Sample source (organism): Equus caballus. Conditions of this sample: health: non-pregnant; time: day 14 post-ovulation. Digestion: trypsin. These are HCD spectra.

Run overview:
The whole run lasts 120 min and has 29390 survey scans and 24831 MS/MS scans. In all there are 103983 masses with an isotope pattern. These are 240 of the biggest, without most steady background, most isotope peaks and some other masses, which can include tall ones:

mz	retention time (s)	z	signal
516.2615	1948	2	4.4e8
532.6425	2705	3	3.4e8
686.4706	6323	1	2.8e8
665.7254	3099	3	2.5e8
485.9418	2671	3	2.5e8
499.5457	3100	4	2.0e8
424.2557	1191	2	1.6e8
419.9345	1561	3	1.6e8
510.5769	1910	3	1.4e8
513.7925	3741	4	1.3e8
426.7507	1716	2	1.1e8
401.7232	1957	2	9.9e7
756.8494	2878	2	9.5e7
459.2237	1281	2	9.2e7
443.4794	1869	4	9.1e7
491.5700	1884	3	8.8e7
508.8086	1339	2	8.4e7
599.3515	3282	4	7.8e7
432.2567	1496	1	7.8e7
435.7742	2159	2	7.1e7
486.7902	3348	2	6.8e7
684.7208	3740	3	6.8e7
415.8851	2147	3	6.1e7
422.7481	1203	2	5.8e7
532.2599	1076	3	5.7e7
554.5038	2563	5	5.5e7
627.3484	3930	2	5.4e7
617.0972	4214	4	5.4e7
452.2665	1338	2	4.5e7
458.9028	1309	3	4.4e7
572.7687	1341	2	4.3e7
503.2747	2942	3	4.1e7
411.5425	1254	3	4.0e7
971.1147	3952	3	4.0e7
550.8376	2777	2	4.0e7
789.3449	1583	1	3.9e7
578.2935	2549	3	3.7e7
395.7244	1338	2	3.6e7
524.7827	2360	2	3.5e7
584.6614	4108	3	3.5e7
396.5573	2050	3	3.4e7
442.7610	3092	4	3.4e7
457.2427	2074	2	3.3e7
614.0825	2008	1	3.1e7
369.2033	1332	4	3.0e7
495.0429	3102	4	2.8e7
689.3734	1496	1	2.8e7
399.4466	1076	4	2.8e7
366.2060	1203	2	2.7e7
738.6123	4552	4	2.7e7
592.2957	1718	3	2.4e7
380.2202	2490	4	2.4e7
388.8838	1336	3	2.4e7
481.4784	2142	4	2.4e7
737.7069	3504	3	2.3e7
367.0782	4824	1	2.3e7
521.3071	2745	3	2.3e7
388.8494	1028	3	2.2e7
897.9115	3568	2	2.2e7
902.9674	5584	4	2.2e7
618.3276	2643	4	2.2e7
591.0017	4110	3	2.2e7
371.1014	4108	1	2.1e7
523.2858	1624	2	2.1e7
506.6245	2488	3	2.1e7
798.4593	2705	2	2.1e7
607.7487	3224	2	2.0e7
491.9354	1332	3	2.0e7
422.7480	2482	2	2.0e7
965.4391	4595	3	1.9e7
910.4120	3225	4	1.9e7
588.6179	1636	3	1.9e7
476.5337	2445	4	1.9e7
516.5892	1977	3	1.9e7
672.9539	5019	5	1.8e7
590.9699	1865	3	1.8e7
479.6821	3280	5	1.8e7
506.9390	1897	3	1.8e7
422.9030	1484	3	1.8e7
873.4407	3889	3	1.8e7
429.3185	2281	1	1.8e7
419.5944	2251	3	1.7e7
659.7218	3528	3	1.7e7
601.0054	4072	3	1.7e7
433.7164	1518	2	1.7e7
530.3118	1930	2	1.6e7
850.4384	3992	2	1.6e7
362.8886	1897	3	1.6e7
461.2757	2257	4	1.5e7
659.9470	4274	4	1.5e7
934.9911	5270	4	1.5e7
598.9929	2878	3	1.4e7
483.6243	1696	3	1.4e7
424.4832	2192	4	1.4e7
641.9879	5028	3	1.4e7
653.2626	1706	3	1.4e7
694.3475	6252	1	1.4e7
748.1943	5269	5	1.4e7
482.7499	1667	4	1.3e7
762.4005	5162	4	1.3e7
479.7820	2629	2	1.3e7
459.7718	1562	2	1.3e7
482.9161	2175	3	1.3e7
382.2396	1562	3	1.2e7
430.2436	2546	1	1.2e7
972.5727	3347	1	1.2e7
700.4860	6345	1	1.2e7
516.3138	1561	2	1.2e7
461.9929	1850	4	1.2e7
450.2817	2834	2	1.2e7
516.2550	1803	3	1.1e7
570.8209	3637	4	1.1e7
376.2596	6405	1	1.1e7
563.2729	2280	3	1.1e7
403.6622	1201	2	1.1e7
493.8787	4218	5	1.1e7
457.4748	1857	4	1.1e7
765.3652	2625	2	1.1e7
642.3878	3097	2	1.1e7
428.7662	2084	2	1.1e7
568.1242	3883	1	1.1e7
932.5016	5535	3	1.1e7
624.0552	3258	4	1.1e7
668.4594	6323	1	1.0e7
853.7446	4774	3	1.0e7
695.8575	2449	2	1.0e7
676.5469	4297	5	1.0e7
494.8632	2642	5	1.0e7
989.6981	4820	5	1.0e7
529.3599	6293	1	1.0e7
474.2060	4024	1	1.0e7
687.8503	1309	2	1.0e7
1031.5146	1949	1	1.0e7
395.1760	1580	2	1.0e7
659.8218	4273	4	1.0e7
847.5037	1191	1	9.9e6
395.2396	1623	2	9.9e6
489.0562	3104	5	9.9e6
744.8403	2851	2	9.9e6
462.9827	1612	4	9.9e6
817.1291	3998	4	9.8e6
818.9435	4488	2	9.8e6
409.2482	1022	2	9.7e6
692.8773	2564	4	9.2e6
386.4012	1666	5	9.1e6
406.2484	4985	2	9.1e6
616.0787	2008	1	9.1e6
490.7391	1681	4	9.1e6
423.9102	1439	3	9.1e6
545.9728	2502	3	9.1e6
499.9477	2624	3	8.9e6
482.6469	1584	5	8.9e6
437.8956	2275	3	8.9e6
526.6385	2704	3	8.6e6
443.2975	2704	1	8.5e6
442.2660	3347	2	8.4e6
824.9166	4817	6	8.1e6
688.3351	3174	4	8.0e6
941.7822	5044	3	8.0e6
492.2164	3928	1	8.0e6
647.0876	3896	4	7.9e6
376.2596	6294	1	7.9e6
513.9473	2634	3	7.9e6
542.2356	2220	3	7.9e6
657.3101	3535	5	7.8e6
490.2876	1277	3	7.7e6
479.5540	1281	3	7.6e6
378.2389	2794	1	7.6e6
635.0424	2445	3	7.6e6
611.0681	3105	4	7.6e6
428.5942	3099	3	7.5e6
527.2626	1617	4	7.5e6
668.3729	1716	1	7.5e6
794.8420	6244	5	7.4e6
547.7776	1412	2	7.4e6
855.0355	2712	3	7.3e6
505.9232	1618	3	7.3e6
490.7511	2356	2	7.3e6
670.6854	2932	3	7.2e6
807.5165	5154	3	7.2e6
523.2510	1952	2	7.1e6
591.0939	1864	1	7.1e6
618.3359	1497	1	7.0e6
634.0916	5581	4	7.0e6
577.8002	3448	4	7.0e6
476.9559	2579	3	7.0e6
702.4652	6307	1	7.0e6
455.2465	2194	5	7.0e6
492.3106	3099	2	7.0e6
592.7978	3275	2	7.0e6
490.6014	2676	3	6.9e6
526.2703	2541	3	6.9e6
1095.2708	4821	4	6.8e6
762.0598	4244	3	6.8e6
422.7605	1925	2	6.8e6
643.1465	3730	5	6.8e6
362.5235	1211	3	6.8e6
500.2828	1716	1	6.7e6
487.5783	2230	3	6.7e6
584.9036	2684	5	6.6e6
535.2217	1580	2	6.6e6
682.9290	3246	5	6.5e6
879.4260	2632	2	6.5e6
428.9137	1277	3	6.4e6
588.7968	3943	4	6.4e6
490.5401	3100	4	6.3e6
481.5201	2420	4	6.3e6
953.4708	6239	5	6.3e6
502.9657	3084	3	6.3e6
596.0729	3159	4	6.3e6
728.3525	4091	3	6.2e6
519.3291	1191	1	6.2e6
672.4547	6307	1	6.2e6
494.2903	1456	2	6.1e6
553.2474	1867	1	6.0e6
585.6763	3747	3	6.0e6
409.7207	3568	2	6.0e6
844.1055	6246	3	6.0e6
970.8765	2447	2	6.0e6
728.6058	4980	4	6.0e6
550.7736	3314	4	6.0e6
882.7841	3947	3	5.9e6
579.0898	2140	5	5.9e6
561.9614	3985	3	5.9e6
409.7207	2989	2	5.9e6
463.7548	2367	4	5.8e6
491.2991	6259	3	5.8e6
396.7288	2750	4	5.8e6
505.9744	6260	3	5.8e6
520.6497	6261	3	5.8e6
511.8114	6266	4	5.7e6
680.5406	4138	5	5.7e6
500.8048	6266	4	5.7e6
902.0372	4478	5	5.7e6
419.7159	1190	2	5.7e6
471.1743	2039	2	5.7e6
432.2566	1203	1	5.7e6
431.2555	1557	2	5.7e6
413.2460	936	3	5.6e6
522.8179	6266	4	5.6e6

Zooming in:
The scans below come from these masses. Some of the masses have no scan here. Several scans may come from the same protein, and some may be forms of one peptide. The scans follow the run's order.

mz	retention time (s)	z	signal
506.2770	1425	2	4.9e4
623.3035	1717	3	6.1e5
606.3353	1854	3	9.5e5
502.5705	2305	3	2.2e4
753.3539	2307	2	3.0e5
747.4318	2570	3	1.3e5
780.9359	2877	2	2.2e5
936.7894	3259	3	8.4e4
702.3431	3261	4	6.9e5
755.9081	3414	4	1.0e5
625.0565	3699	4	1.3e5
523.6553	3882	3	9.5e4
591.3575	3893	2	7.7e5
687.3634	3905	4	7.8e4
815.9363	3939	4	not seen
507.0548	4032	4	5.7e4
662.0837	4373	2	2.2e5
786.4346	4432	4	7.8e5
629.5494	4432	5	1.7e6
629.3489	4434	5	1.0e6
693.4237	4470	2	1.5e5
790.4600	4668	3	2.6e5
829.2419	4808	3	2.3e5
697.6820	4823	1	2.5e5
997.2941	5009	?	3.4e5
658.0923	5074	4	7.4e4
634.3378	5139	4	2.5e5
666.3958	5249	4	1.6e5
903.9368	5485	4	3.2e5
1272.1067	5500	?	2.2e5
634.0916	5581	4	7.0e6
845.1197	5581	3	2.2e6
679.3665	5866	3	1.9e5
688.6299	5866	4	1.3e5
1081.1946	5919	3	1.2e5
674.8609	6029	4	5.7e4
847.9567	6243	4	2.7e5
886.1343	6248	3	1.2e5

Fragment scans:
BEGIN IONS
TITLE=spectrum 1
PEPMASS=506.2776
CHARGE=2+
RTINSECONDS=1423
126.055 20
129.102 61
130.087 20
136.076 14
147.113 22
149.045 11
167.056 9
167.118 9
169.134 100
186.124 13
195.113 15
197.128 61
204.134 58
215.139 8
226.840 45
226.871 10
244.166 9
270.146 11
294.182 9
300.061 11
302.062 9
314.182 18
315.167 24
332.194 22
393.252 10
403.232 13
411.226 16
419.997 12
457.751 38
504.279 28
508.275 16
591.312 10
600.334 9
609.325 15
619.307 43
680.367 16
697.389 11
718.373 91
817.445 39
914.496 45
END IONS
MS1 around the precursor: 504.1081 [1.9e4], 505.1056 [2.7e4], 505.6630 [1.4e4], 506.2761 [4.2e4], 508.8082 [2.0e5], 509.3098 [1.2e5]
ID: PPVVDTAQGK
Match confidence: 0.99
Fragment matches: [(147.11, "y1+"), (204.13, "y2+"), (332.19, "y3+"), (403.23, "y4+"), (504.28, "y5+"), (619.31, "y6+"), (718.37, "y7+"), (817.45, "y8+"), (914.50, "y9+"), (457.75, "y9++"), (195.11, "b2+"), (294.18, "b3+"), (393.25, "b4+"), (508.28, "b5+"), (609.33, "b6+"), (680.37, "b7+"), (129.10, "y1-H2O+"), (130.09, "y1-NH3+"), (186.12, "y2-H2O+"), (314.18, "y3-H2O+"), (315.17, "y3-NH3+"), (591.31, "b6-H2O+"), (167.12, "a2+"), (169.13, "int(PV-CO)"), (197.13, "int(PV)"), (411.23, "int(PVVD)")]

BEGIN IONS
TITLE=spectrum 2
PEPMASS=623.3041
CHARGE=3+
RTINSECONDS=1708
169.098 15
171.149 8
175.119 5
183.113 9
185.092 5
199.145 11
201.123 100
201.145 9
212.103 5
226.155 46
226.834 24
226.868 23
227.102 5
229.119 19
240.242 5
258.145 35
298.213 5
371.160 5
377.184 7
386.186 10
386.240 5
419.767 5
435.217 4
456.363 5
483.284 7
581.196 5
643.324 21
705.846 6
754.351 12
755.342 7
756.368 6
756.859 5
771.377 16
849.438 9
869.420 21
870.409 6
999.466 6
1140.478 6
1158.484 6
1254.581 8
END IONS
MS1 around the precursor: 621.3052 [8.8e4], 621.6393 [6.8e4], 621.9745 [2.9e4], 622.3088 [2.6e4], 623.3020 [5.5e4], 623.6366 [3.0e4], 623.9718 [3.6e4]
ID: DLQTAQRADPEC(cam)PKPAA
Match confidence: 0.99
Fragment matches: [(258.15, "y3+"), (386.24, "y4+"), (643.32, "y6+"), (869.42, "y8+"), (435.22, "y8++"), (705.85, "y13++"), (756.37, "y14++"), (229.12, "b2+"), (754.35, "y7-H2O+"), (755.34, "y7-NH3+"), (201.12, "a2+"), (169.10, "int(PA)"), (226.16, "int(PK)"), (227.10, "int(PE)"), (386.19, "int(C(cam)PK)")]

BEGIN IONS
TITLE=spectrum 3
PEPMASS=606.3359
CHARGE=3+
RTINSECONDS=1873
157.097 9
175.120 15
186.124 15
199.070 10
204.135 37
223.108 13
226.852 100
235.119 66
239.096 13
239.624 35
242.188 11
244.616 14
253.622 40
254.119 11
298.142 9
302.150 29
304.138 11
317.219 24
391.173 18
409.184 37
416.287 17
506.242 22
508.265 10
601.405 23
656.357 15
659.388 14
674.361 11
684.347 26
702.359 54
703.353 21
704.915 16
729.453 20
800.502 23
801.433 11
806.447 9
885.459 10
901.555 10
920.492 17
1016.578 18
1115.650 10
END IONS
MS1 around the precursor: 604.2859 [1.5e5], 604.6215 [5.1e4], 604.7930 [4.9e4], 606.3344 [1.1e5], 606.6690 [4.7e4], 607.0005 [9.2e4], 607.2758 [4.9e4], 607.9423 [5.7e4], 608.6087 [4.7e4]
ID: HPSSPPVVDTAQGKVLGK
Match confidence: 0.99
Fragment matches: [(204.14, "y2+"), (317.22, "y3+"), (416.29, "y4+"), (601.41, "y6+"), (800.50, "y8+"), (901.56, "y9+"), (1016.58, "y10+"), (1115.65, "y11+"), (704.92, "y14++"), (235.12, "b2+"), (409.18, "b4+"), (506.24, "b5+"), (253.62, "b5++"), (302.15, "b6++"), (702.36, "b7+"), (801.43, "b8+"), (186.12, "y2-H2O+"), (304.14, "b3-H2O+"), (391.17, "b4-H2O+"), (244.62, "b5-H2O++"), (684.35, "b7-H2O+"), (674.36, "a7+")]

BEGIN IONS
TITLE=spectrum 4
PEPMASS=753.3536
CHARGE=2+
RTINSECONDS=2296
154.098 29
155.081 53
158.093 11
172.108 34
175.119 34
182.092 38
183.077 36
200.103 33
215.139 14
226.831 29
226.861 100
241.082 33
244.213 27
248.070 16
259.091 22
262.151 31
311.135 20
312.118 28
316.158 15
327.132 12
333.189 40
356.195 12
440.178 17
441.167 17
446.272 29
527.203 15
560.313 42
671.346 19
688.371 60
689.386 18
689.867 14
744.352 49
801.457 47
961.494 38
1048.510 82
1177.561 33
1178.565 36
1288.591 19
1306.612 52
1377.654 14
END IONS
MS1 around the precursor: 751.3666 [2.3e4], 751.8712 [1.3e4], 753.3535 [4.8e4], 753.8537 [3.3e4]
ID: QAEESC(cam)LQNLASR
Match confidence: 0.99
Fragment matches: [(175.12, "y1+"), (262.15, "y2+"), (333.19, "y3+"), (446.27, "y4+"), (560.31, "y5+"), (688.37, "y6+"), (801.46, "y7+"), (961.49, "y8+"), (1048.51, "y9+"), (1177.56, "y10+"), (1306.61, "y11+"), (1377.65, "y12+"), (200.10, "b2+"), (158.09, "y1-NH3+"), (316.16, "y3-NH3+"), (671.35, "y6-NH3+"), (1288.59, "y11-H2O+"), (182.09, "b2-H2O+"), (183.08, "b2-NH3+"), (311.14, "b3-H2O+"), (312.12, "b3-NH3+"), (440.18, "b4-H2O+"), (441.17, "b4-NH3+"), (527.20, "b5-H2O+"), (172.11, "a2+"), (744.35, "precursor-H2O++"), (241.08, "int(EE-H2O)"), (248.07, "int(SC(cam))"), (259.09, "int(EE)"), (356.20, "int(LQN)"), (1178.57, "y10+ 13C")]

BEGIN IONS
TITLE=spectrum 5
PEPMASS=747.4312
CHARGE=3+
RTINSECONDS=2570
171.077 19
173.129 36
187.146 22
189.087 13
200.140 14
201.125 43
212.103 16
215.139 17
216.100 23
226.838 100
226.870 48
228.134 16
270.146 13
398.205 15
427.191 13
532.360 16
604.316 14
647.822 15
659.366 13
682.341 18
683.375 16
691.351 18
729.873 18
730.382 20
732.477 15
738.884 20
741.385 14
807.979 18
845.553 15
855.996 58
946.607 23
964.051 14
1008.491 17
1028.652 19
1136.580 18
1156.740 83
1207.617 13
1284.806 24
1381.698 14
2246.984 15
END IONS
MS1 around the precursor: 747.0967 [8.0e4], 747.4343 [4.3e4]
ID: LSINTPNSQQPLTITVKTRK via the M+1 peak
Match confidence: 0.80
Other possibilities: LSIN(deam)TPNSQQPLTITVKTRK - 0.05
Fragment matches, taking the likeliest candidate: [(532.36, "y4+"), (732.48, "y6+"), (845.55, "y7+"), (946.61, "y8+"), (1156.74, "y10+"), (1284.81, "y11+"), (856.00, "y15++"), (201.13, "b2+"), (173.13, "a2+")]

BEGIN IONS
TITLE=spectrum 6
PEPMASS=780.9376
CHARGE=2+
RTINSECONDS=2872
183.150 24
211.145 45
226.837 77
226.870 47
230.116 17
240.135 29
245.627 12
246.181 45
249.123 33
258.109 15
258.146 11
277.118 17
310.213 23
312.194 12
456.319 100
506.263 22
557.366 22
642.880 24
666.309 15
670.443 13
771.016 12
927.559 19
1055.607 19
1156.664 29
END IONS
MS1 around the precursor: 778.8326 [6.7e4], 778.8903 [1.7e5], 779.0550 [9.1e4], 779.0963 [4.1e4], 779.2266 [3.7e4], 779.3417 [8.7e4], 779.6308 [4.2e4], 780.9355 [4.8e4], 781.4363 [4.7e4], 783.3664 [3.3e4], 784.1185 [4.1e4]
ID: FEKTQEQLTPLVK
Match confidence: 0.99
Fragment matches: [(246.18, "y2+"), (456.32, "y4+"), (557.37, "y5+"), (670.44, "y6+"), (927.56, "y8+"), (1055.61, "y9+"), (1156.66, "y10+"), (642.88, "y11++"), (277.12, "b2+"), (506.26, "b4+"), (249.12, "a2+"), (183.15, "int(PL-CO)"), (211.15, "int(PL)"), (230.12, "int(TQ)"), (240.14, "int(EK-H2O)"), (258.11, "int(QE)"), (258.15, "int(EK)"), (310.21, "int(PLV)"), (312.19, "int(LTP)")]

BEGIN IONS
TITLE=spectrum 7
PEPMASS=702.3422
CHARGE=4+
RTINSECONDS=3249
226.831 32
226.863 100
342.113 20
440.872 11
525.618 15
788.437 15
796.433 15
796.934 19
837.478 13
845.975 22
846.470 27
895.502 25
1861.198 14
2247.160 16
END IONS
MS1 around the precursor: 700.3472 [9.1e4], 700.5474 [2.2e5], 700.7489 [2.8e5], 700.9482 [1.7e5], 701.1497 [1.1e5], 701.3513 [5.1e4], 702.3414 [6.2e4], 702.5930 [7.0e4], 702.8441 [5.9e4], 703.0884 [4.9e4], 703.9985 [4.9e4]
ID: SIDRLSGKPTHVNVSVVMAEADGTC(cam)Y
Match confidence: 0.60
Fragment matches: [(342.11, "y2+"), (796.43, "b15++"), (845.98, "b16++"), (895.50, "b17++"), (796.93, "b15++ 13C"), (846.47, "b16++ 13C")]

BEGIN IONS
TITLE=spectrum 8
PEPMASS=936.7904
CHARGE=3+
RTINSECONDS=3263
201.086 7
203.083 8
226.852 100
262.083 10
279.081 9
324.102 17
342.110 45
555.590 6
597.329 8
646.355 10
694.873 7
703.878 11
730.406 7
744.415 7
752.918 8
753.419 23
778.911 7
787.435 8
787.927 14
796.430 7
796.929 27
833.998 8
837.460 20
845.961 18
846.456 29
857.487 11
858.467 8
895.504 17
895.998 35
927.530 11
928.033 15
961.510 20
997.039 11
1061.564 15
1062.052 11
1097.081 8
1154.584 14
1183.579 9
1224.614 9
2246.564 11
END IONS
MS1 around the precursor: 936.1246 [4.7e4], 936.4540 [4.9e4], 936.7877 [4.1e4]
ID: SIDRLSGKPTHVN(deam)VSVVMAEADGTC(cam)Y via the M+1 peak
Match confidence: 0.90
Fragment matches: [(342.11, "y2+"), (857.49, "b8+"), (646.36, "b12++"), (703.88, "b13++"), (753.42, "b14++"), (796.93, "b15++"), (846.46, "b16++"), (896.00, "b17++"), (961.51, "b18++"), (997.04, "b19++"), (1061.56, "b20++"), (1097.08, "b21++"), (1154.58, "b22++"), (324.10, "y2-H2O+"), (694.87, "b13-H2O++"), (744.42, "b14-H2O++"), (787.93, "b15-H2O++"), (837.46, "b16-H2O++"), (1224.61, "b24-H2O++"), (201.09, "int(AE)")]

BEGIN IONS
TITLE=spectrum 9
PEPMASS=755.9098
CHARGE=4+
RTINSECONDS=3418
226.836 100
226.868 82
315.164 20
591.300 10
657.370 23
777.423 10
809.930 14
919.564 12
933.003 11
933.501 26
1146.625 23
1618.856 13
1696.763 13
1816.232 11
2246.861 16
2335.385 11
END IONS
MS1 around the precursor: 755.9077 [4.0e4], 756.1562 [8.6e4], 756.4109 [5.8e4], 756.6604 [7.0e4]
ID: SVQITQAESLVFVQTDKPTYKPGQTVR
Match confidence: 0.60
Fragment matches: [(1146.63, "y10+"), (1618.86, "y14+"), (809.93, "y14++"), (933.00, "y16++"), (315.16, "b3+")]

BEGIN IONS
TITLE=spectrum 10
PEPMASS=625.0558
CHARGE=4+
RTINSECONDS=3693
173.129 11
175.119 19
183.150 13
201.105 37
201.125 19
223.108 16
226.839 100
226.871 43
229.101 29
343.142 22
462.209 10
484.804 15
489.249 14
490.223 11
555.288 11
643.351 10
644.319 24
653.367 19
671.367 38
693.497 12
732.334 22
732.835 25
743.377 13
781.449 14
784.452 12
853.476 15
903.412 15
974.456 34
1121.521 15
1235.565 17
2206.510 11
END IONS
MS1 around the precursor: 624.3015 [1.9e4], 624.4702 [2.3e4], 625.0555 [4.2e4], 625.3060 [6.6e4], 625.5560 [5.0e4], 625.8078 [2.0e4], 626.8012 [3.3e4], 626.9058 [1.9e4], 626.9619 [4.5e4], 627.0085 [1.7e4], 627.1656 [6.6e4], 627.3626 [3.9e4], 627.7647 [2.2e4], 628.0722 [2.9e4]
ID: KNLESVLSYPMNFAC(cam)VHQTMK
Match confidence: 0.90
Fragment matches: [(644.32, "y5+"), (743.38, "y6+"), (903.41, "y7+"), (974.46, "y8+"), (1121.52, "y9+"), (1235.57, "y10+"), (732.33, "y12++"), (671.37, "b6+"), (784.45, "b7+"), (489.25, "y4-H2O+"), (653.37, "b6-H2O+"), (853.48, "b8-H2O+"), (343.14, "int(PMN)"), (732.84, "y12++ 13C")]

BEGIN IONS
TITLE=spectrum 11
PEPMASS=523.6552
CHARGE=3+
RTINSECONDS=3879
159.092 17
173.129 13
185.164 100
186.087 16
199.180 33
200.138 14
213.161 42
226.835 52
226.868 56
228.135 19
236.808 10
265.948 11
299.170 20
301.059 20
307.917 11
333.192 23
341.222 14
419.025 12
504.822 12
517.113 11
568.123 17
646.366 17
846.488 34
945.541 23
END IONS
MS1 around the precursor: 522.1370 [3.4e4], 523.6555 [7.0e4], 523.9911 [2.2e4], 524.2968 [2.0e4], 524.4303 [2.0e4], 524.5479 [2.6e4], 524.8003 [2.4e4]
ID: LVLLNAVSLNAKWK
Match confidence: 0.90
Fragment matches: [(333.19, "y2+"), (646.37, "y5+"), (846.49, "y7+"), (945.54, "y8+"), (213.16, "b2+"), (185.16, "a2+"), (186.09, "int(NA)"), (200.14, "int(AK)"), (228.14, "int(LN)"), (299.17, "int(LNA)"), (159.09, "immonium W")]

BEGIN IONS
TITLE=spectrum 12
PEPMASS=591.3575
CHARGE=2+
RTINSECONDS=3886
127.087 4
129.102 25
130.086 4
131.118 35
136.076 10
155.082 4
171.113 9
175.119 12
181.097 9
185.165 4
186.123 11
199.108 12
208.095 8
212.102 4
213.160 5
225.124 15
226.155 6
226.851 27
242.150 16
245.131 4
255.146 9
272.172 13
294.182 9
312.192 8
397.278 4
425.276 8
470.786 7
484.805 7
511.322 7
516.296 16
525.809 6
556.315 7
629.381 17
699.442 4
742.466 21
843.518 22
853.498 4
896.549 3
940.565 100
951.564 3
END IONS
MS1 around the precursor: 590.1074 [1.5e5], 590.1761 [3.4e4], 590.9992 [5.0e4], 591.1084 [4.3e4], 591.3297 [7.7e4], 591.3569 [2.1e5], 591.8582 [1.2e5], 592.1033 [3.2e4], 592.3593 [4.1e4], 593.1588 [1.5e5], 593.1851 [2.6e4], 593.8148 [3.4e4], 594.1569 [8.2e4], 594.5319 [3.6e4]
ID: IQPTLLMIPR
Match confidence: 0.99
Fragment matches: [(175.12, "y1+"), (272.17, "y2+"), (516.30, "y4+"), (629.38, "y5+"), (742.47, "y6+"), (843.52, "y7+"), (940.57, "y8+"), (470.79, "y8++"), (242.15, "b2+"), (255.15, "y2-NH3+"), (525.81, "y9-H2O++"), (225.12, "b2-NH3+"), (171.11, "int(PT-CO)"), (181.10, "int(PT-H2O)"), (199.11, "int(PT)"), (245.13, "int(LM)"), (294.18, "int(PTL-H2O)"), (312.19, "int(PTL)"), (425.28, "int(PTLL)"), (556.32, "int(PTLLM)")]

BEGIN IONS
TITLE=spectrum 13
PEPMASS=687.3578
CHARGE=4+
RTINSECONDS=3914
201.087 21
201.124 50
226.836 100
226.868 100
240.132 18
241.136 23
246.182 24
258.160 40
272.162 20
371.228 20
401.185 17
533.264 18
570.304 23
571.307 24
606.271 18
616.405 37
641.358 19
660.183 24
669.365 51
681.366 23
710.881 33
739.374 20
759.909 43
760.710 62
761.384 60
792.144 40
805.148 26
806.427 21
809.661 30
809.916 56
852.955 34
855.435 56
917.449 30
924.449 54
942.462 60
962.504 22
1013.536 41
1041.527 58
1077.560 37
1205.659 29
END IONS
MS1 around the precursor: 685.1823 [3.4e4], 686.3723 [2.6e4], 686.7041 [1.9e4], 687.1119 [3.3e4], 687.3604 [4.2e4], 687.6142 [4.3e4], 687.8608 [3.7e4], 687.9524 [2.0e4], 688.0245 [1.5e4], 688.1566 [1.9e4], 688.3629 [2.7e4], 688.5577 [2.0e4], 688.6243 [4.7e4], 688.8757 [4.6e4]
ID: GQREVVADSVWVDVKDSC(cam)VGTLVVK via the M+1 peak
Match confidence: 0.90
Fragment matches: [(246.18, "y2+"), (616.41, "y6+"), (1077.56, "y10+"), (1205.66, "y11+"), (759.91, "y14++"), (852.96, "y15++"), (570.30, "b5+"), (669.37, "b6+"), (855.44, "b8+"), (942.46, "b9+"), (1041.53, "b10+"), (924.45, "b9-H2O+"), (1013.54, "a10+"), (272.16, "int(GTL)"), (371.23, "int(VGTL)"), (401.19, "int(WVD)"), (571.31, "b5+ 13C")]

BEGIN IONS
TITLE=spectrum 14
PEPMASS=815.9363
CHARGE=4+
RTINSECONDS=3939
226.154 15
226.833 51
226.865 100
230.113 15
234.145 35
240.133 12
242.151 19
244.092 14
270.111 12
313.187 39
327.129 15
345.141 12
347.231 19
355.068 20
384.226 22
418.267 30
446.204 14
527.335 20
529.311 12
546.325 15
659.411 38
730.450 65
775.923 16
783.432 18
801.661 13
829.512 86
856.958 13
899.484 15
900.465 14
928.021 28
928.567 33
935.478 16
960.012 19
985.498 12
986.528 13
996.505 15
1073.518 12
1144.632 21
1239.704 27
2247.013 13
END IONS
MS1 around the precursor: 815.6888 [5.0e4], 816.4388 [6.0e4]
ID: IVKWITKQQNPN(deam)GGFSSTQDTVVALQALSK via the M+1 peak
Match confidence: 0.85
Fragment matches: [(234.15, "y2+"), (347.23, "y3+"), (418.27, "y4+"), (546.33, "y5+"), (659.41, "y6+"), (730.45, "y7+"), (829.51, "y8+"), (928.57, "y9+"), (527.34, "b4+"), (1239.70, "b10+"), (783.43, "b14++"), (856.96, "b15++"), (900.47, "b16++"), (935.48, "b17-NH3++"), (985.50, "b18-H2O++"), (230.11, "int(TQ)"), (242.15, "int(LQ)"), (244.09, "int(QD)"), (270.11, "int(PN(deam)G)"), (313.19, "int(ALQ)"), (327.13, "int(NPN(deam))"), (345.14, "int(TQD)"), (384.23, "int(ALQA)"), (529.31, "int(KWIT)")]

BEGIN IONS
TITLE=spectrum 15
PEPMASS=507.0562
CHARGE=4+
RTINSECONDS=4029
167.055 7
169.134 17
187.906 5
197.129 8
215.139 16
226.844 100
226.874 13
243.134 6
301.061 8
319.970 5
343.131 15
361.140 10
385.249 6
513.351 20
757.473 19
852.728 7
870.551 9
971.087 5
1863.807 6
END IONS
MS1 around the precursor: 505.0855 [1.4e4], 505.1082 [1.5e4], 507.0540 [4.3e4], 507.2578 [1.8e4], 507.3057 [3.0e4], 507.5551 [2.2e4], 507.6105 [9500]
ID: LEMTKIQPTLLMIPRIK
Match confidence: 0.90
Fragment matches: [(513.35, "y4+"), (757.47, "y6+"), (870.55, "y7+"), (243.13, "b2+"), (215.14, "a2+")]

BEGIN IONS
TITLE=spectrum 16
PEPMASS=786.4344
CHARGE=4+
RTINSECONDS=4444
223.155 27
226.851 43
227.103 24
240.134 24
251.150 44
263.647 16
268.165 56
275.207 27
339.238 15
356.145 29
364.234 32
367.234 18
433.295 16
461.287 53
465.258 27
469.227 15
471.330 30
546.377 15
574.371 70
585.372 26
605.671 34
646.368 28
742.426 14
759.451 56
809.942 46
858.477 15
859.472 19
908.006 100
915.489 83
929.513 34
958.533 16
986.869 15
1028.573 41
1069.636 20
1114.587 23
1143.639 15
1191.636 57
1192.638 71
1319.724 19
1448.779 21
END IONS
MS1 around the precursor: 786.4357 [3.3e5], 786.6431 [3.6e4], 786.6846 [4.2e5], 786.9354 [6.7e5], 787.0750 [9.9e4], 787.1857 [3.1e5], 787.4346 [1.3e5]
ID: ANPILHIPEELTPVAVEKYLGGTDNPVKK
Match confidence: 0.99
Fragment matches: [(275.21, "y2+"), (471.33, "y4+"), (585.37, "y5+"), (858.48, "y8+"), (915.49, "y9+"), (1028.57, "y10+"), (1191.64, "y11+"), (1319.72, "y12+"), (1448.78, "y13+"), (809.94, "y15++"), (859.47, "y16++"), (908.01, "y17++"), (605.67, "y17+++"), (958.53, "y18++"), (1192.64, "y22++"), (646.37, "b6+"), (759.45, "b7+"), (1114.59, "b10+"), (742.43, "b7-NH3+"), (223.16, "int(LH-CO)"), (227.10, "int(PE)"), (251.15, "int(LH)"), (268.17, "int(PVA)"), (356.15, "int(PEE)"), (364.23, "int(ILH)"), (367.23, "int(PVAV)"), (461.29, "int(PILH)"), (469.23, "int(IPEE)"), (574.37, "int(PILHI)")]

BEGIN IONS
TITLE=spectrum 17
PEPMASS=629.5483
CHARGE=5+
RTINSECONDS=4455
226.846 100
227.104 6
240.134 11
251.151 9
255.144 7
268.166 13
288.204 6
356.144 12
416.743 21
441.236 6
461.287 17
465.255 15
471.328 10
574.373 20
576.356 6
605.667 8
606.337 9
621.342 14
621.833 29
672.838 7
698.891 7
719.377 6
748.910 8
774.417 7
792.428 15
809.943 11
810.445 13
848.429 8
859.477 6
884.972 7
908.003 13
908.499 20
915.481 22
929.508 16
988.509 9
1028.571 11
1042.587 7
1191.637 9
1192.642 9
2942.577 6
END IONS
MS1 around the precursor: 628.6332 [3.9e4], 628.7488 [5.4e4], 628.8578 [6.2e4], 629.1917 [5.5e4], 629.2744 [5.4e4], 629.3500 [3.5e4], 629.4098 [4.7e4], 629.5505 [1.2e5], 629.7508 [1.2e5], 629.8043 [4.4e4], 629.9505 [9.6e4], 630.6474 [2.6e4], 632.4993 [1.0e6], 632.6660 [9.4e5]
ID: ANPILHIPEELTPVAVEKYLGGTDNPVKK via the M+1 peak
Match confidence: 0.80
Other possibilities: AN(deam)PILHIPEELTPVAVEKYLGGTDNPVKK - 0.10
Fragment matches, taking the likeliest candidate: [(471.33, "y4+"), (915.48, "y9+"), (1028.57, "y10+"), (1191.64, "y11+"), (774.42, "y14++"), (809.94, "y15++"), (859.48, "y16++"), (908.00, "y17++"), (605.67, "y17+++"), (1192.64, "y22++"), (255.14, "a3+"), (268.17, "int(PVA)"), (356.14, "int(PEE)"), (441.24, "int(ELTP)"), (461.29, "int(PILH)"), (574.37, "int(PILHI)"), (810.45, "y15++ 13C"), (908.50, "y17++ 13C")]

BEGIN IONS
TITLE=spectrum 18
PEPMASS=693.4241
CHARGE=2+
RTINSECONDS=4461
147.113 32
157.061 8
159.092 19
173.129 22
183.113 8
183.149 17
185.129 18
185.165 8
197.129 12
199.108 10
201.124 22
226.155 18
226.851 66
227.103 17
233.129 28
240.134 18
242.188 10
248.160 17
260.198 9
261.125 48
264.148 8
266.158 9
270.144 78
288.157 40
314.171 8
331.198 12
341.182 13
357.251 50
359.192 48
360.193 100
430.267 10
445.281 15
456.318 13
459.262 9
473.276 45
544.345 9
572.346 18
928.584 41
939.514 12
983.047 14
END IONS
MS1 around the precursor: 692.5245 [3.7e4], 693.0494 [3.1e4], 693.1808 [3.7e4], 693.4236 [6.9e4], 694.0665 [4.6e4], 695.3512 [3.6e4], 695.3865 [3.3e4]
ID: SSLAVPYVIVPLK
Match confidence: 0.98
Fragment matches: [(147.11, "y1+"), (260.20, "y2+"), (357.25, "y3+"), (456.32, "y4+"), (928.58, "y8+"), (288.16, "b3+"), (359.19, "b4+"), (242.19, "y2-H2O+"), (157.06, "b2-H2O+"), (270.14, "b3-H2O+"), (341.18, "b4-H2O+"), (331.20, "a4+"), (360.19, "int(VPY)"), (459.26, "int(VPYV)"), (473.28, "int(PYVI)"), (572.35, "int(PYVIV)")]

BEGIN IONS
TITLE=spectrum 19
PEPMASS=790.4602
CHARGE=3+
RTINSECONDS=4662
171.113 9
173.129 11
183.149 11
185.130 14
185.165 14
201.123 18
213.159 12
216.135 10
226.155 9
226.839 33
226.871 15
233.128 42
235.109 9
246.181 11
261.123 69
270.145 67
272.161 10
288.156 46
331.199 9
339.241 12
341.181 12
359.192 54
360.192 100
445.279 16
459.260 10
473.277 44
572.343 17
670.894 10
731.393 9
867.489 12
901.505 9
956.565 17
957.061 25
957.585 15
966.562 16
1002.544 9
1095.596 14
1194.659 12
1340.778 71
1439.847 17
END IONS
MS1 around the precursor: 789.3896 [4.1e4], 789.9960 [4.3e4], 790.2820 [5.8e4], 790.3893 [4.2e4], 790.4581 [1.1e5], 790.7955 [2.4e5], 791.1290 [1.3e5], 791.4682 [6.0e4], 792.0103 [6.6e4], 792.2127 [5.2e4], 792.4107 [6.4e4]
Relative to scan 18, the neutral mass is about 983.53 Da heavier. Recurring here: that scan's b3+ and b4+. Moved by the same mass: scan 18's y3+ to 1340.78 (y12+ here), y4+ to 1439.85 (y13+ here).
ID: SSLAVPYVIVPLKTGLQEVEVK
Match confidence: 0.90
Fragment matches: [(246.18, "y2+"), (731.39, "y6+"), (901.51, "y8+"), (1002.54, "y9+"), (1340.78, "y12+"), (670.89, "y12++"), (1439.85, "y13+"), (956.57, "y17++"), (288.16, "b3+"), (359.19, "b4+"), (270.15, "b3-H2O+"), (341.18, "b4-H2O+"), (331.20, "a4+"), (272.16, "int(SLA)"), (339.24, "int(PLK)"), (360.19, "int(VPY)"), (459.26, "int(VPYV)"), (473.28, "int(PYVI)"), (572.34, "int(PYVIV)"), (957.06, "y17++ 13C")]

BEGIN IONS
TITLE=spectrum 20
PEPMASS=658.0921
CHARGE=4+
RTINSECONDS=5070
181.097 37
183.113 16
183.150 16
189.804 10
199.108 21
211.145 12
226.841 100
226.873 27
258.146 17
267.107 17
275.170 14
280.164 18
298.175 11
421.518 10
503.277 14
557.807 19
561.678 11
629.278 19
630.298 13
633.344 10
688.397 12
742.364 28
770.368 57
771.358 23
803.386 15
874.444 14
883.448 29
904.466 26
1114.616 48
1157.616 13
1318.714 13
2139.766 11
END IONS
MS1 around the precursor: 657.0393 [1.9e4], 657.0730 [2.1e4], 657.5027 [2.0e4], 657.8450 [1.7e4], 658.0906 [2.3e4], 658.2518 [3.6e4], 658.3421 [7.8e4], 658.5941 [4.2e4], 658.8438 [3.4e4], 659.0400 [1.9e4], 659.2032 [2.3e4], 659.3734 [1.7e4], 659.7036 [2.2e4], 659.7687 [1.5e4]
ID: HEFGWILPTVMGFPLSEGKLDQK
Match confidence: 0.90
Fragment matches: [(275.17, "y2+"), (503.28, "y4+"), (688.40, "y6+"), (904.47, "y8+"), (1114.62, "y10+"), (557.81, "y10++"), (1318.71, "y12+"), (267.11, "b2+"), (770.37, "b6+"), (883.45, "b7+"), (258.15, "y2-NH3+"), (742.36, "a6+"), (280.16, "int(PTV-H2O)"), (298.18, "int(PTV)")]

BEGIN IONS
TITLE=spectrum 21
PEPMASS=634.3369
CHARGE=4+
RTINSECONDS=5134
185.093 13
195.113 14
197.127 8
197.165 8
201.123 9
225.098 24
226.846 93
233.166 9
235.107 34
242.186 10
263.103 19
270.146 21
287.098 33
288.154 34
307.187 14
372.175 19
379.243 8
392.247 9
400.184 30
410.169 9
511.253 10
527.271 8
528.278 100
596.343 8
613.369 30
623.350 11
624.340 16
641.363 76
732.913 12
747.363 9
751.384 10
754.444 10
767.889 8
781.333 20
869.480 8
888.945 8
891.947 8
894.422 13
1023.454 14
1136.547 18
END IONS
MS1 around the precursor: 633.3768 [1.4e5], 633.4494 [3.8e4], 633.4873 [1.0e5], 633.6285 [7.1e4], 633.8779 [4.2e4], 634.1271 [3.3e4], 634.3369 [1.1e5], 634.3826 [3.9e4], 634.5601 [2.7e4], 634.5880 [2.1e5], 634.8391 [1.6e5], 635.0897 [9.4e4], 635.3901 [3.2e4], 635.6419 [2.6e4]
ID: KIGNDLLN(deam)FFSHFIELKTQPAT
Match confidence: 0.80
Fragment matches: [(288.15, "y3+"), (242.19, "b2+"), (528.28, "b5+"), (641.36, "b6+"), (754.44, "b7+"), (869.48, "b8+"), (767.89, "b13++"), (888.95, "b15++"), (270.15, "y3-H2O+"), (751.38, "y13-NH3++"), (511.25, "b5-NH3+"), (623.35, "b6-H2O+"), (624.34, "b6-NH3+"), (613.37, "a6+"), (287.10, "int(GND)"), (400.18, "int(IGND)"), (410.17, "int(N(deam)FF)")]

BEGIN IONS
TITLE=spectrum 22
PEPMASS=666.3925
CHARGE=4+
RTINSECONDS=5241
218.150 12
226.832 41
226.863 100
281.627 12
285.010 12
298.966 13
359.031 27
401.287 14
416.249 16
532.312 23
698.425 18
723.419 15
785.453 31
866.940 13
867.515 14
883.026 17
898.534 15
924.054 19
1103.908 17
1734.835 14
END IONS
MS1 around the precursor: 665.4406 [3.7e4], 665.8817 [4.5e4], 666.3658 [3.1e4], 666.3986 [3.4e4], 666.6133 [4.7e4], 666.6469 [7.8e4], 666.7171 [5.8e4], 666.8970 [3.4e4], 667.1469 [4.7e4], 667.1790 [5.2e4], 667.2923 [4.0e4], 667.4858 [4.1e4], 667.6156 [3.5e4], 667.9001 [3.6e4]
ID: ISRLLDSLPADARLVLLNAVSLNAK
Match confidence: 0.90
Fragment matches: [(218.15, "y2+"), (532.31, "y5+"), (883.03, "y17++"), (698.43, "b6+"), (785.45, "b7+"), (898.53, "b8+"), (867.52, "b16++"), (924.05, "b17++")]

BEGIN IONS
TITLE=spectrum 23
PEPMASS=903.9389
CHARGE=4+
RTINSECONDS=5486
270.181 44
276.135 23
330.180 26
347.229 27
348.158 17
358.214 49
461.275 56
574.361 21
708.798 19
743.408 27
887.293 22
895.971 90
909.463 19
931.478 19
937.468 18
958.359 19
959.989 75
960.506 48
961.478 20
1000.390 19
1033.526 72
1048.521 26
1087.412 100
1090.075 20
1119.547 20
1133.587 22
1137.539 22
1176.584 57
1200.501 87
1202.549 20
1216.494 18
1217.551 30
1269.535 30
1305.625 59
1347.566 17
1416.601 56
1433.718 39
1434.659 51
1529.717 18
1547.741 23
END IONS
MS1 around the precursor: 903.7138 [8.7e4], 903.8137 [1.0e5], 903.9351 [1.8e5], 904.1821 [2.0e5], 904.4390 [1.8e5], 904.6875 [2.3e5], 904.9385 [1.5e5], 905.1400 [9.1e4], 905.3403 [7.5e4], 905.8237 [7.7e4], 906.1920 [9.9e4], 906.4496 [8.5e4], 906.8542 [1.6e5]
ID: TVM(ox)WDHGDELFSLFGAPFLKEGASEEEINLSK
Match confidence: 0.98
Fragment matches: [(347.23, "y3+"), (461.28, "y4+"), (574.36, "y5+"), (961.48, "y8+"), (1048.52, "y9+"), (1119.55, "y10+"), (1176.58, "y11+"), (1305.63, "y12+"), (1433.72, "y13+"), (895.97, "y16++"), (931.48, "y17++"), (959.99, "y18++"), (1033.53, "y19++"), (1090.08, "y20++"), (1133.59, "y21++"), (348.16, "b3+"), (958.36, "b8+"), (1087.41, "b9+"), (1200.50, "b10+"), (1347.57, "b11+"), (1416.60, "b12-H2O+"), (708.80, "b12-H2O++"), (276.14, "int(FGA)"), (358.21, "int(PFL)")]

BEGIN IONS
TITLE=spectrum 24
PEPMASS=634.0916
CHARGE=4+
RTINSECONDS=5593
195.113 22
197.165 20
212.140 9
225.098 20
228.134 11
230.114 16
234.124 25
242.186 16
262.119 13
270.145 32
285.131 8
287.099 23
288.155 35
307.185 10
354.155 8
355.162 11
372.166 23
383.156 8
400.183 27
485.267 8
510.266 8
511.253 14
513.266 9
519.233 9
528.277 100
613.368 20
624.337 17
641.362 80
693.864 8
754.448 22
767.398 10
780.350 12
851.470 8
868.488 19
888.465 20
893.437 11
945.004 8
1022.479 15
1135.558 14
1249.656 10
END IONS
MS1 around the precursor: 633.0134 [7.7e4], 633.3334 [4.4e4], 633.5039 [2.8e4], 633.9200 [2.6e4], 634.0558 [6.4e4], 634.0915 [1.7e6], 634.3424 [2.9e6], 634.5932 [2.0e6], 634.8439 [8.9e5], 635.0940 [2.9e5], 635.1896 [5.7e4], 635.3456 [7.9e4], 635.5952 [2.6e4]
ID: KIGNDLLNFFSHFIELKTQPAT
Match confidence: 0.99
Fragment matches: [(288.16, "y3+"), (242.19, "b2+"), (528.28, "b5+"), (641.36, "b6+"), (754.45, "b7+"), (868.49, "b8+"), (1249.66, "b11+"), (693.86, "b12++"), (767.40, "b13++"), (888.47, "b15++"), (945.00, "b16++"), (270.15, "y3-H2O+"), (510.27, "b5-H2O+"), (511.25, "b5-NH3+"), (624.34, "b6-NH3+"), (851.47, "b8-NH3+"), (613.37, "a6+"), (225.10, "int(SH)"), (228.13, "int(LN)"), (230.11, "int(TQ)"), (234.12, "int(NF-CO)"), (262.12, "int(NF)"), (287.10, "int(GND)"), (354.16, "int(FSH-H2O)"), (372.17, "int(FSH)"), (400.18, "int(IGND)"), (519.23, "int(FFSH)")]

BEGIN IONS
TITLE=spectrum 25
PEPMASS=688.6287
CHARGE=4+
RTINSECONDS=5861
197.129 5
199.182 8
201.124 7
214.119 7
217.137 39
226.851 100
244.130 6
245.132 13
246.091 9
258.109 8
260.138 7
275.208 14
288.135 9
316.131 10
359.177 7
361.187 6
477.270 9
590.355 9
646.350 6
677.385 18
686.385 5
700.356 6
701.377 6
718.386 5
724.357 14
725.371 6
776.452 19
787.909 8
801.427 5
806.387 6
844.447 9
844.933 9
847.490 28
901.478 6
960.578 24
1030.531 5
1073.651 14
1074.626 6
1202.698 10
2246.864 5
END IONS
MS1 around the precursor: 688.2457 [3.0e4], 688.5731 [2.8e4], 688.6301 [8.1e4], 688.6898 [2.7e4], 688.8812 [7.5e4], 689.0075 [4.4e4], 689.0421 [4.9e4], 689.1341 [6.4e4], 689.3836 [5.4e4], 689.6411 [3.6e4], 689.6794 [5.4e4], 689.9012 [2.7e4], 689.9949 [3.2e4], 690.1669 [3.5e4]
ID: IMNVFLKDSITTWEILAVSLSDKK
Match confidence: 0.75
Other possibilities: LMNVFLKDSITTWEILAVSLSDKK - 0.25
Fragment matches, taking the likeliest candidate: [(275.21, "y2+"), (477.27, "y4+"), (590.36, "y5+"), (677.39, "y6+"), (776.45, "y7+"), (847.49, "y8+"), (960.58, "y9+"), (1073.65, "y10+"), (1202.70, "y11+"), (245.13, "b2+"), (359.18, "b3+"), (718.39, "b6+"), (686.39, "y12-NH3++"), (701.38, "b6-NH3+"), (1030.53, "b9-H2O+"), (217.14, "a2+"), (201.12, "int(SI)"), (214.12, "int(NV)"), (244.13, "int(KD)"), (246.09, "int(MN)"), (260.14, "int(TW-CO)"), (288.14, "int(TW)"), (316.13, "int(WE)"), (361.19, "int(NVF)")]

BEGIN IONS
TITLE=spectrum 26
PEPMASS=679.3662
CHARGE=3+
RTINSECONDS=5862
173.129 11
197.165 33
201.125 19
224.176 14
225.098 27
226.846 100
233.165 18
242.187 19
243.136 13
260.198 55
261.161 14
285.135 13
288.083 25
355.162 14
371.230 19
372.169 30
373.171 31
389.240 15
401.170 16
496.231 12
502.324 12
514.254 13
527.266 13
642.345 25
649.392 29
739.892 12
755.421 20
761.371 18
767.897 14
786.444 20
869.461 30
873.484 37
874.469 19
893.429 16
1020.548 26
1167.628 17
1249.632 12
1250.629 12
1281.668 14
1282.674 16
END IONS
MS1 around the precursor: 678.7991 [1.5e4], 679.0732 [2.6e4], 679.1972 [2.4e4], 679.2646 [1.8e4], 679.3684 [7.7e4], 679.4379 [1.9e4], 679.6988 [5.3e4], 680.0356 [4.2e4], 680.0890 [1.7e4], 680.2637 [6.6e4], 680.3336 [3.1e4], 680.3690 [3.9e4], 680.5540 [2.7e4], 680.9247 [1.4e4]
ID: KIGN(deam)DLLNFFSHFIELK
Match confidence: 0.90
Fragment matches: [(260.20, "y2+"), (389.24, "y3+"), (502.32, "y4+"), (649.39, "y5+"), (786.44, "y6+"), (873.48, "y7+"), (1020.55, "y8+"), (1167.63, "y9+"), (1281.67, "y10+"), (242.19, "b2+"), (642.35, "b6+"), (755.42, "b7+"), (869.46, "b8+"), (1250.63, "b11+"), (767.90, "b13++"), (371.23, "y3-H2O+"), (224.18, "b2-H2O+"), (225.10, "int(SH)"), (233.17, "int(FI-CO)"), (243.14, "int(IE)"), (261.16, "int(FI)"), (285.14, "int(HF)"), (288.08, "int(GN(deam)D)"), (372.17, "int(FSH)"), (401.17, "int(IGN(deam)D)"), (1282.67, "y10+ 13C")]

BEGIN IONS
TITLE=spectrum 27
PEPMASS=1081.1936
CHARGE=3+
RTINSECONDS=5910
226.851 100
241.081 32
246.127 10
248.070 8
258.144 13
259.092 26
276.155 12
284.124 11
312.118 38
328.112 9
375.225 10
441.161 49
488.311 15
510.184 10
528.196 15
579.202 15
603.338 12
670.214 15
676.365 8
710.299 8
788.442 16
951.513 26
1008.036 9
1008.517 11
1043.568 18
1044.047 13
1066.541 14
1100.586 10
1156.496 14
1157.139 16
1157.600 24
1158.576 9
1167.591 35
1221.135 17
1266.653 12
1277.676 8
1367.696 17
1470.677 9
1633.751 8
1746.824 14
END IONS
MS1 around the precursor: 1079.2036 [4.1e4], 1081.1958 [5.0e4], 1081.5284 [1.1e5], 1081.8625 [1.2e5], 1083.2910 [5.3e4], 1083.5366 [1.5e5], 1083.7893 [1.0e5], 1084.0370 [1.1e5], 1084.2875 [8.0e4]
ID: (pyro)-QAEESC(cam)LQNLASRYLQTVTDYGKDLVEK
Match confidence: 0.99
Fragment matches: [(276.16, "y2+"), (375.23, "y3+"), (488.31, "y4+"), (603.34, "y5+"), (788.44, "y7+"), (951.51, "y8+"), (1066.54, "y9+"), (1167.59, "y10+"), (1266.65, "y11+"), (1367.70, "y12+"), (1008.04, "y17++"), (1221.14, "y21++"), (1277.68, "y22++"), (312.12, "b3+"), (441.16, "b4+"), (528.20, "b5+"), (1156.50, "b10+"), (1470.68, "b13+"), (1633.75, "b14+"), (1746.82, "b15+"), (258.14, "y2-H2O+"), (510.18, "b5-H2O+"), (670.21, "b6-H2O+"), (284.12, "a3+"), (241.08, "int(EE-H2O)"), (248.07, "int(SC(cam))"), (259.09, "int(EE)")]

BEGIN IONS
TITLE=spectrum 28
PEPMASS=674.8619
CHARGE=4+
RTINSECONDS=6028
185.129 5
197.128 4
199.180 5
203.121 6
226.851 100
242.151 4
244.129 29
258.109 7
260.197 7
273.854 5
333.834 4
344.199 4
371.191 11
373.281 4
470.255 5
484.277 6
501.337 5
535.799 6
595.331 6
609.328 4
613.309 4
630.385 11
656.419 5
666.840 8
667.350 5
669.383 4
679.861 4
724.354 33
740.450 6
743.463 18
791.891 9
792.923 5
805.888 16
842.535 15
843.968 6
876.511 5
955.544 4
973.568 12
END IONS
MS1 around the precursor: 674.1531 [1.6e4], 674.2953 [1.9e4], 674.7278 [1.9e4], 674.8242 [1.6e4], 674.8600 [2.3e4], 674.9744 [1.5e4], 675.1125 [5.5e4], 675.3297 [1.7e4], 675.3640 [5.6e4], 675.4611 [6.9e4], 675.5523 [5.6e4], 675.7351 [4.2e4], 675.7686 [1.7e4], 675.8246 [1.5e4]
ID: LLRKELSDDFDDYIMVIEQIIK
Match confidence: 0.99
Fragment matches: [(260.20, "y2+"), (373.28, "y3+"), (501.34, "y4+"), (630.39, "y5+"), (743.46, "y6+"), (842.54, "y7+"), (973.57, "y8+"), (955.54, "b8+"), (535.80, "b9++"), (609.33, "b10++"), (666.84, "b11++"), (724.35, "b12++"), (805.89, "b13++"), (199.18, "a2+"), (344.20, "int(IMV)"), (371.19, "int(IEQ)"), (484.28, "int(IEQI)")]

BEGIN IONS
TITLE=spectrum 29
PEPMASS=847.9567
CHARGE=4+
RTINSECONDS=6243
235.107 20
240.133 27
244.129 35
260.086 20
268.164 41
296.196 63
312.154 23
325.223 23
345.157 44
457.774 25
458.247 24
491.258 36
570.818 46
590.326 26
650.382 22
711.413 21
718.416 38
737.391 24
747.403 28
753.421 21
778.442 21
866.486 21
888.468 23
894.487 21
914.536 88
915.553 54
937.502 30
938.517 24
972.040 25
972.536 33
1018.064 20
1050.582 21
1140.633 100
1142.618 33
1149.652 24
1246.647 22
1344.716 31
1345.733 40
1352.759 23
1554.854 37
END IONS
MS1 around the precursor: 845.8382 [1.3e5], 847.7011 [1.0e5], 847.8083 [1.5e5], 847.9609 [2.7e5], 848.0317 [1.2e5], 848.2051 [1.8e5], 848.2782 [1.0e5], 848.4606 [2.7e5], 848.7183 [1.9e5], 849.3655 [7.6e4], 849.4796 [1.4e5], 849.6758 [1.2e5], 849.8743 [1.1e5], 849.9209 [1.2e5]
ID: NDSGDPVVIAC(cam)LIKGFFPLGFPEPVKVTWGK via the M+1 peak
Match confidence: 0.55
Fragment matches: [(491.26, "y4+"), (590.33, "y5+"), (718.42, "y6+"), (914.54, "y8+"), (457.77, "y8++"), (1140.63, "y10+"), (570.82, "y10++"), (1344.72, "y12+"), (1554.85, "y14+"), (260.09, "int(DSG)"), (268.16, "int(PLG)"), (296.20, "int(PVV)"), (312.15, "int(DPV)"), (325.22, "int(PVK)"), (345.16, "int(IAC(cam))"), (650.38, "int(PEPVKV)"), (711.41, "int(PVKVTW)")]

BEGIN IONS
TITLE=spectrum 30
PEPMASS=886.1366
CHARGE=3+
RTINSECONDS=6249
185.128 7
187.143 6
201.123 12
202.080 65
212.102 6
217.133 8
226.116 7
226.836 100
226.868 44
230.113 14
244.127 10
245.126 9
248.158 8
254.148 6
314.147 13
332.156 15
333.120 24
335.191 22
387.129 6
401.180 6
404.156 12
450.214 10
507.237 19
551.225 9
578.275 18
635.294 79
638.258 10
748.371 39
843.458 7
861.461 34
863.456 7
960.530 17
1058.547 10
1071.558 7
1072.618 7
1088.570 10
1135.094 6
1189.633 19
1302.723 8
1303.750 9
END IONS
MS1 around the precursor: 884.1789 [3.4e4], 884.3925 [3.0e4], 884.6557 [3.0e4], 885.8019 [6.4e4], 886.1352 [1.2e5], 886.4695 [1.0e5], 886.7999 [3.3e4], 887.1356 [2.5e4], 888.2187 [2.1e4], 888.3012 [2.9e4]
ID: SNMAFSPFSIASLLTQVLLGAGDSTK via the M+1 peak
Match confidence: 0.90
Fragment matches: [(248.16, "y2+"), (335.19, "y3+"), (450.21, "y4+"), (507.24, "y5+"), (578.28, "y6+"), (635.29, "y7+"), (748.37, "y8+"), (861.46, "y9+"), (960.53, "y10+"), (1189.63, "y12+"), (1302.72, "y13+"), (202.08, "b2+"), (333.12, "b3+"), (404.16, "b4+"), (551.23, "b5+"), (638.26, "b6+"), (843.46, "y9-H2O+"), (1071.56, "y11-NH3+"), (387.13, "b4-NH3+"), (185.13, "int(IA)"), (201.12, "int(SI)"), (212.10, "int(TQ-H2O)"), (217.13, "int(PF-CO)"), (230.11, "int(TQ)"), (245.13, "int(PF)"), (314.15, "int(FSP-H2O)"), (332.16, "int(FSP)")]

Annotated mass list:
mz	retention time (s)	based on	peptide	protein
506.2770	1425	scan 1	PPVVDTAQGK	Carboxylic ester hydrolase (A0A9L0SFT5)
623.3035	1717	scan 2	DLQTAQRADPEC(cam)PKPAA	Complement C3 (A0A9L0RG95)
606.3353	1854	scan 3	HPSSPPVVDTAQGKVLGK	Carboxylic ester hydrolase (A0A9L0SFT5)
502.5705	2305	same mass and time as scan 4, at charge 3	QAEESC(cam)LQNLASR	APOA2
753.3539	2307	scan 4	QAEESC(cam)LQNLASR	APOA2
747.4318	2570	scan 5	LSINTPNSQQPLTITVKTRK via the M+1 peak (uncertain)	Complement C3 (A0A9L0RG95)
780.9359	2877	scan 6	FEKTQEQLTPLVK	APOA2
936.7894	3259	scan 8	SIDRLSGKPTHVN(deam)VSVVMAEADGTC(cam)Y via the M+1 peak	Ig-like domain-containing protein (A0A9L0SDG9)
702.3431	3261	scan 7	SIDRLSGKPTHVNVSVVMAEADGTC(cam)Y (uncertain)	Ig-like domain-containing protein (A0A9L0SDG9), if the peptide is right
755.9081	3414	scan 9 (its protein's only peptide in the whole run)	SVQITQAESLVFVQTDKPTYKPGQTVR (uncertain)	Pregnancy zone protein (F6REX3), if the peptide is right (rests on one peptide)
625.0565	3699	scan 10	KNLESVLSYPMNFAC(cam)VHQTMK	SERPING1
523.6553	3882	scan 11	LVLLNAVSLNAKWK	SERPING1
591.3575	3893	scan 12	IQPTLLMIPR	SERPING1
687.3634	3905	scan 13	GQREVVADSVWVDVKDSC(cam)VGTLVVK via the M+1 peak	Complement C3 (A0A9L0RG95)
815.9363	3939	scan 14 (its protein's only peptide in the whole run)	IVKWITKQQNPN(deam)GGFSSTQDTVVALQALSK via the M+1 peak	Pregnancy zone protein (F6REX3) (rests on one peptide)
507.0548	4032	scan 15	LEMTKIQPTLLMIPRIK	SERPING1
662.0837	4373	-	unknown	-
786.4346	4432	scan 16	ANPILHIPEELTPVAVEKYLGGTDNPVKK	Carboxylic ester hydrolase (A0A9L0SFT5)
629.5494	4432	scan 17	ANPILHIPEELTPVAVEKYLGGTDNPVKK via the M+1 peak (uncertain)	Carboxylic ester hydrolase (A0A9L0SFT5)
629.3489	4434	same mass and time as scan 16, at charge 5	ANPILHIPEELTPVAVEKYLGGTDNPVKK	Carboxylic ester hydrolase (A0A9L0SFT5)
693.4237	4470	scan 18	SSLAVPYVIVPLK	Complement C3 (A0A9L0RG95)
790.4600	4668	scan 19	SSLAVPYVIVPLKTGLQEVEVK	Complement C3 (A0A9L0RG95)
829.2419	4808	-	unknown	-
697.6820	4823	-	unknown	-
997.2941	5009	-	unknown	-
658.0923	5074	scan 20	HEFGWILPTVMGFPLSEGKLDQK	Carboxylic ester hydrolase (A0A9L0SFT5)
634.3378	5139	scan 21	KIGNDLLN(deam)FFSHFIELKTQPAT (uncertain)	APOA2, if the peptide is right
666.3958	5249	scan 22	ISRLLDSLPADARLVLLNAVSLNAK	SERPING1
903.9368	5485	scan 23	TVM(ox)WDHGDELFSLFGAPFLKEGASEEEINLSK	Carboxylic ester hydrolase (A0A9L0SFT5)
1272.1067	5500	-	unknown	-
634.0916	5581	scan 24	KIGNDLLNFFSHFIELKTQPAT	APOA2
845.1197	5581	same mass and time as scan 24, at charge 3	KIGNDLLNFFSHFIELKTQPAT	APOA2
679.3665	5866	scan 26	KIGN(deam)DLLNFFSHFIELK	APOA2
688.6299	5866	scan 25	IMNVFLKDSITTWEILAVSLSDKK (I or L uncertain)	Complement C3 (A0A9L0RG95)
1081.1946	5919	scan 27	(pyro)-QAEESC(cam)LQNLASRYLQTVTDYGKDLVEK	APOA2
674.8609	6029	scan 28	LLRKELSDDFDDYIMVIEQIIK	Complement C3 (A0A9L0RG95)
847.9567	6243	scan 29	NDSGDPVVIAC(cam)LIKGFFPLGFPEPVKVTWGK via the M+1 peak (uncertain)	Ig-like domain-containing protein (A0A9L0SDG9), if the peptide is right
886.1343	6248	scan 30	SNMAFSPFSIASLLTQVLLGAGDSTK via the M+1 peak	SERPING1

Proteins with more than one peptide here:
- Scans 1, 3, 16, 17, 20 and 23: 5 peptides of Carboxylic ester hydrolase (LOC100050685, A0A9L0SFT5). These scans cover residues 20-37, 340-362, 371-399 and 449-480 of its 550 residues.
- Scans 2, 5, 13, 18, 19, 25 and 28: 7 peptides of Complement C3 (C3, A0A9L0RG95). These scans cover residues 481-500, 614-638, 723-739, 863-886, 965-986 and 1622-1643 of its 1736 residues.
- Scans 4, 6, 24, 26 and 27: 5 peptides of Apolipoprotein A-II (APOA2, A0A9L0R4P3). These scans cover residues 8-35 and 49-83 of its 84 residues. Scan 21 may belong here too.
- Scans 10, 11, 12, 15, 22 and 30: 6 peptides of Serpin family G member 1 (SERPING1, F7CZW9). These scans cover residues 233-279, 342-368 and 454-470 of its 568 residues.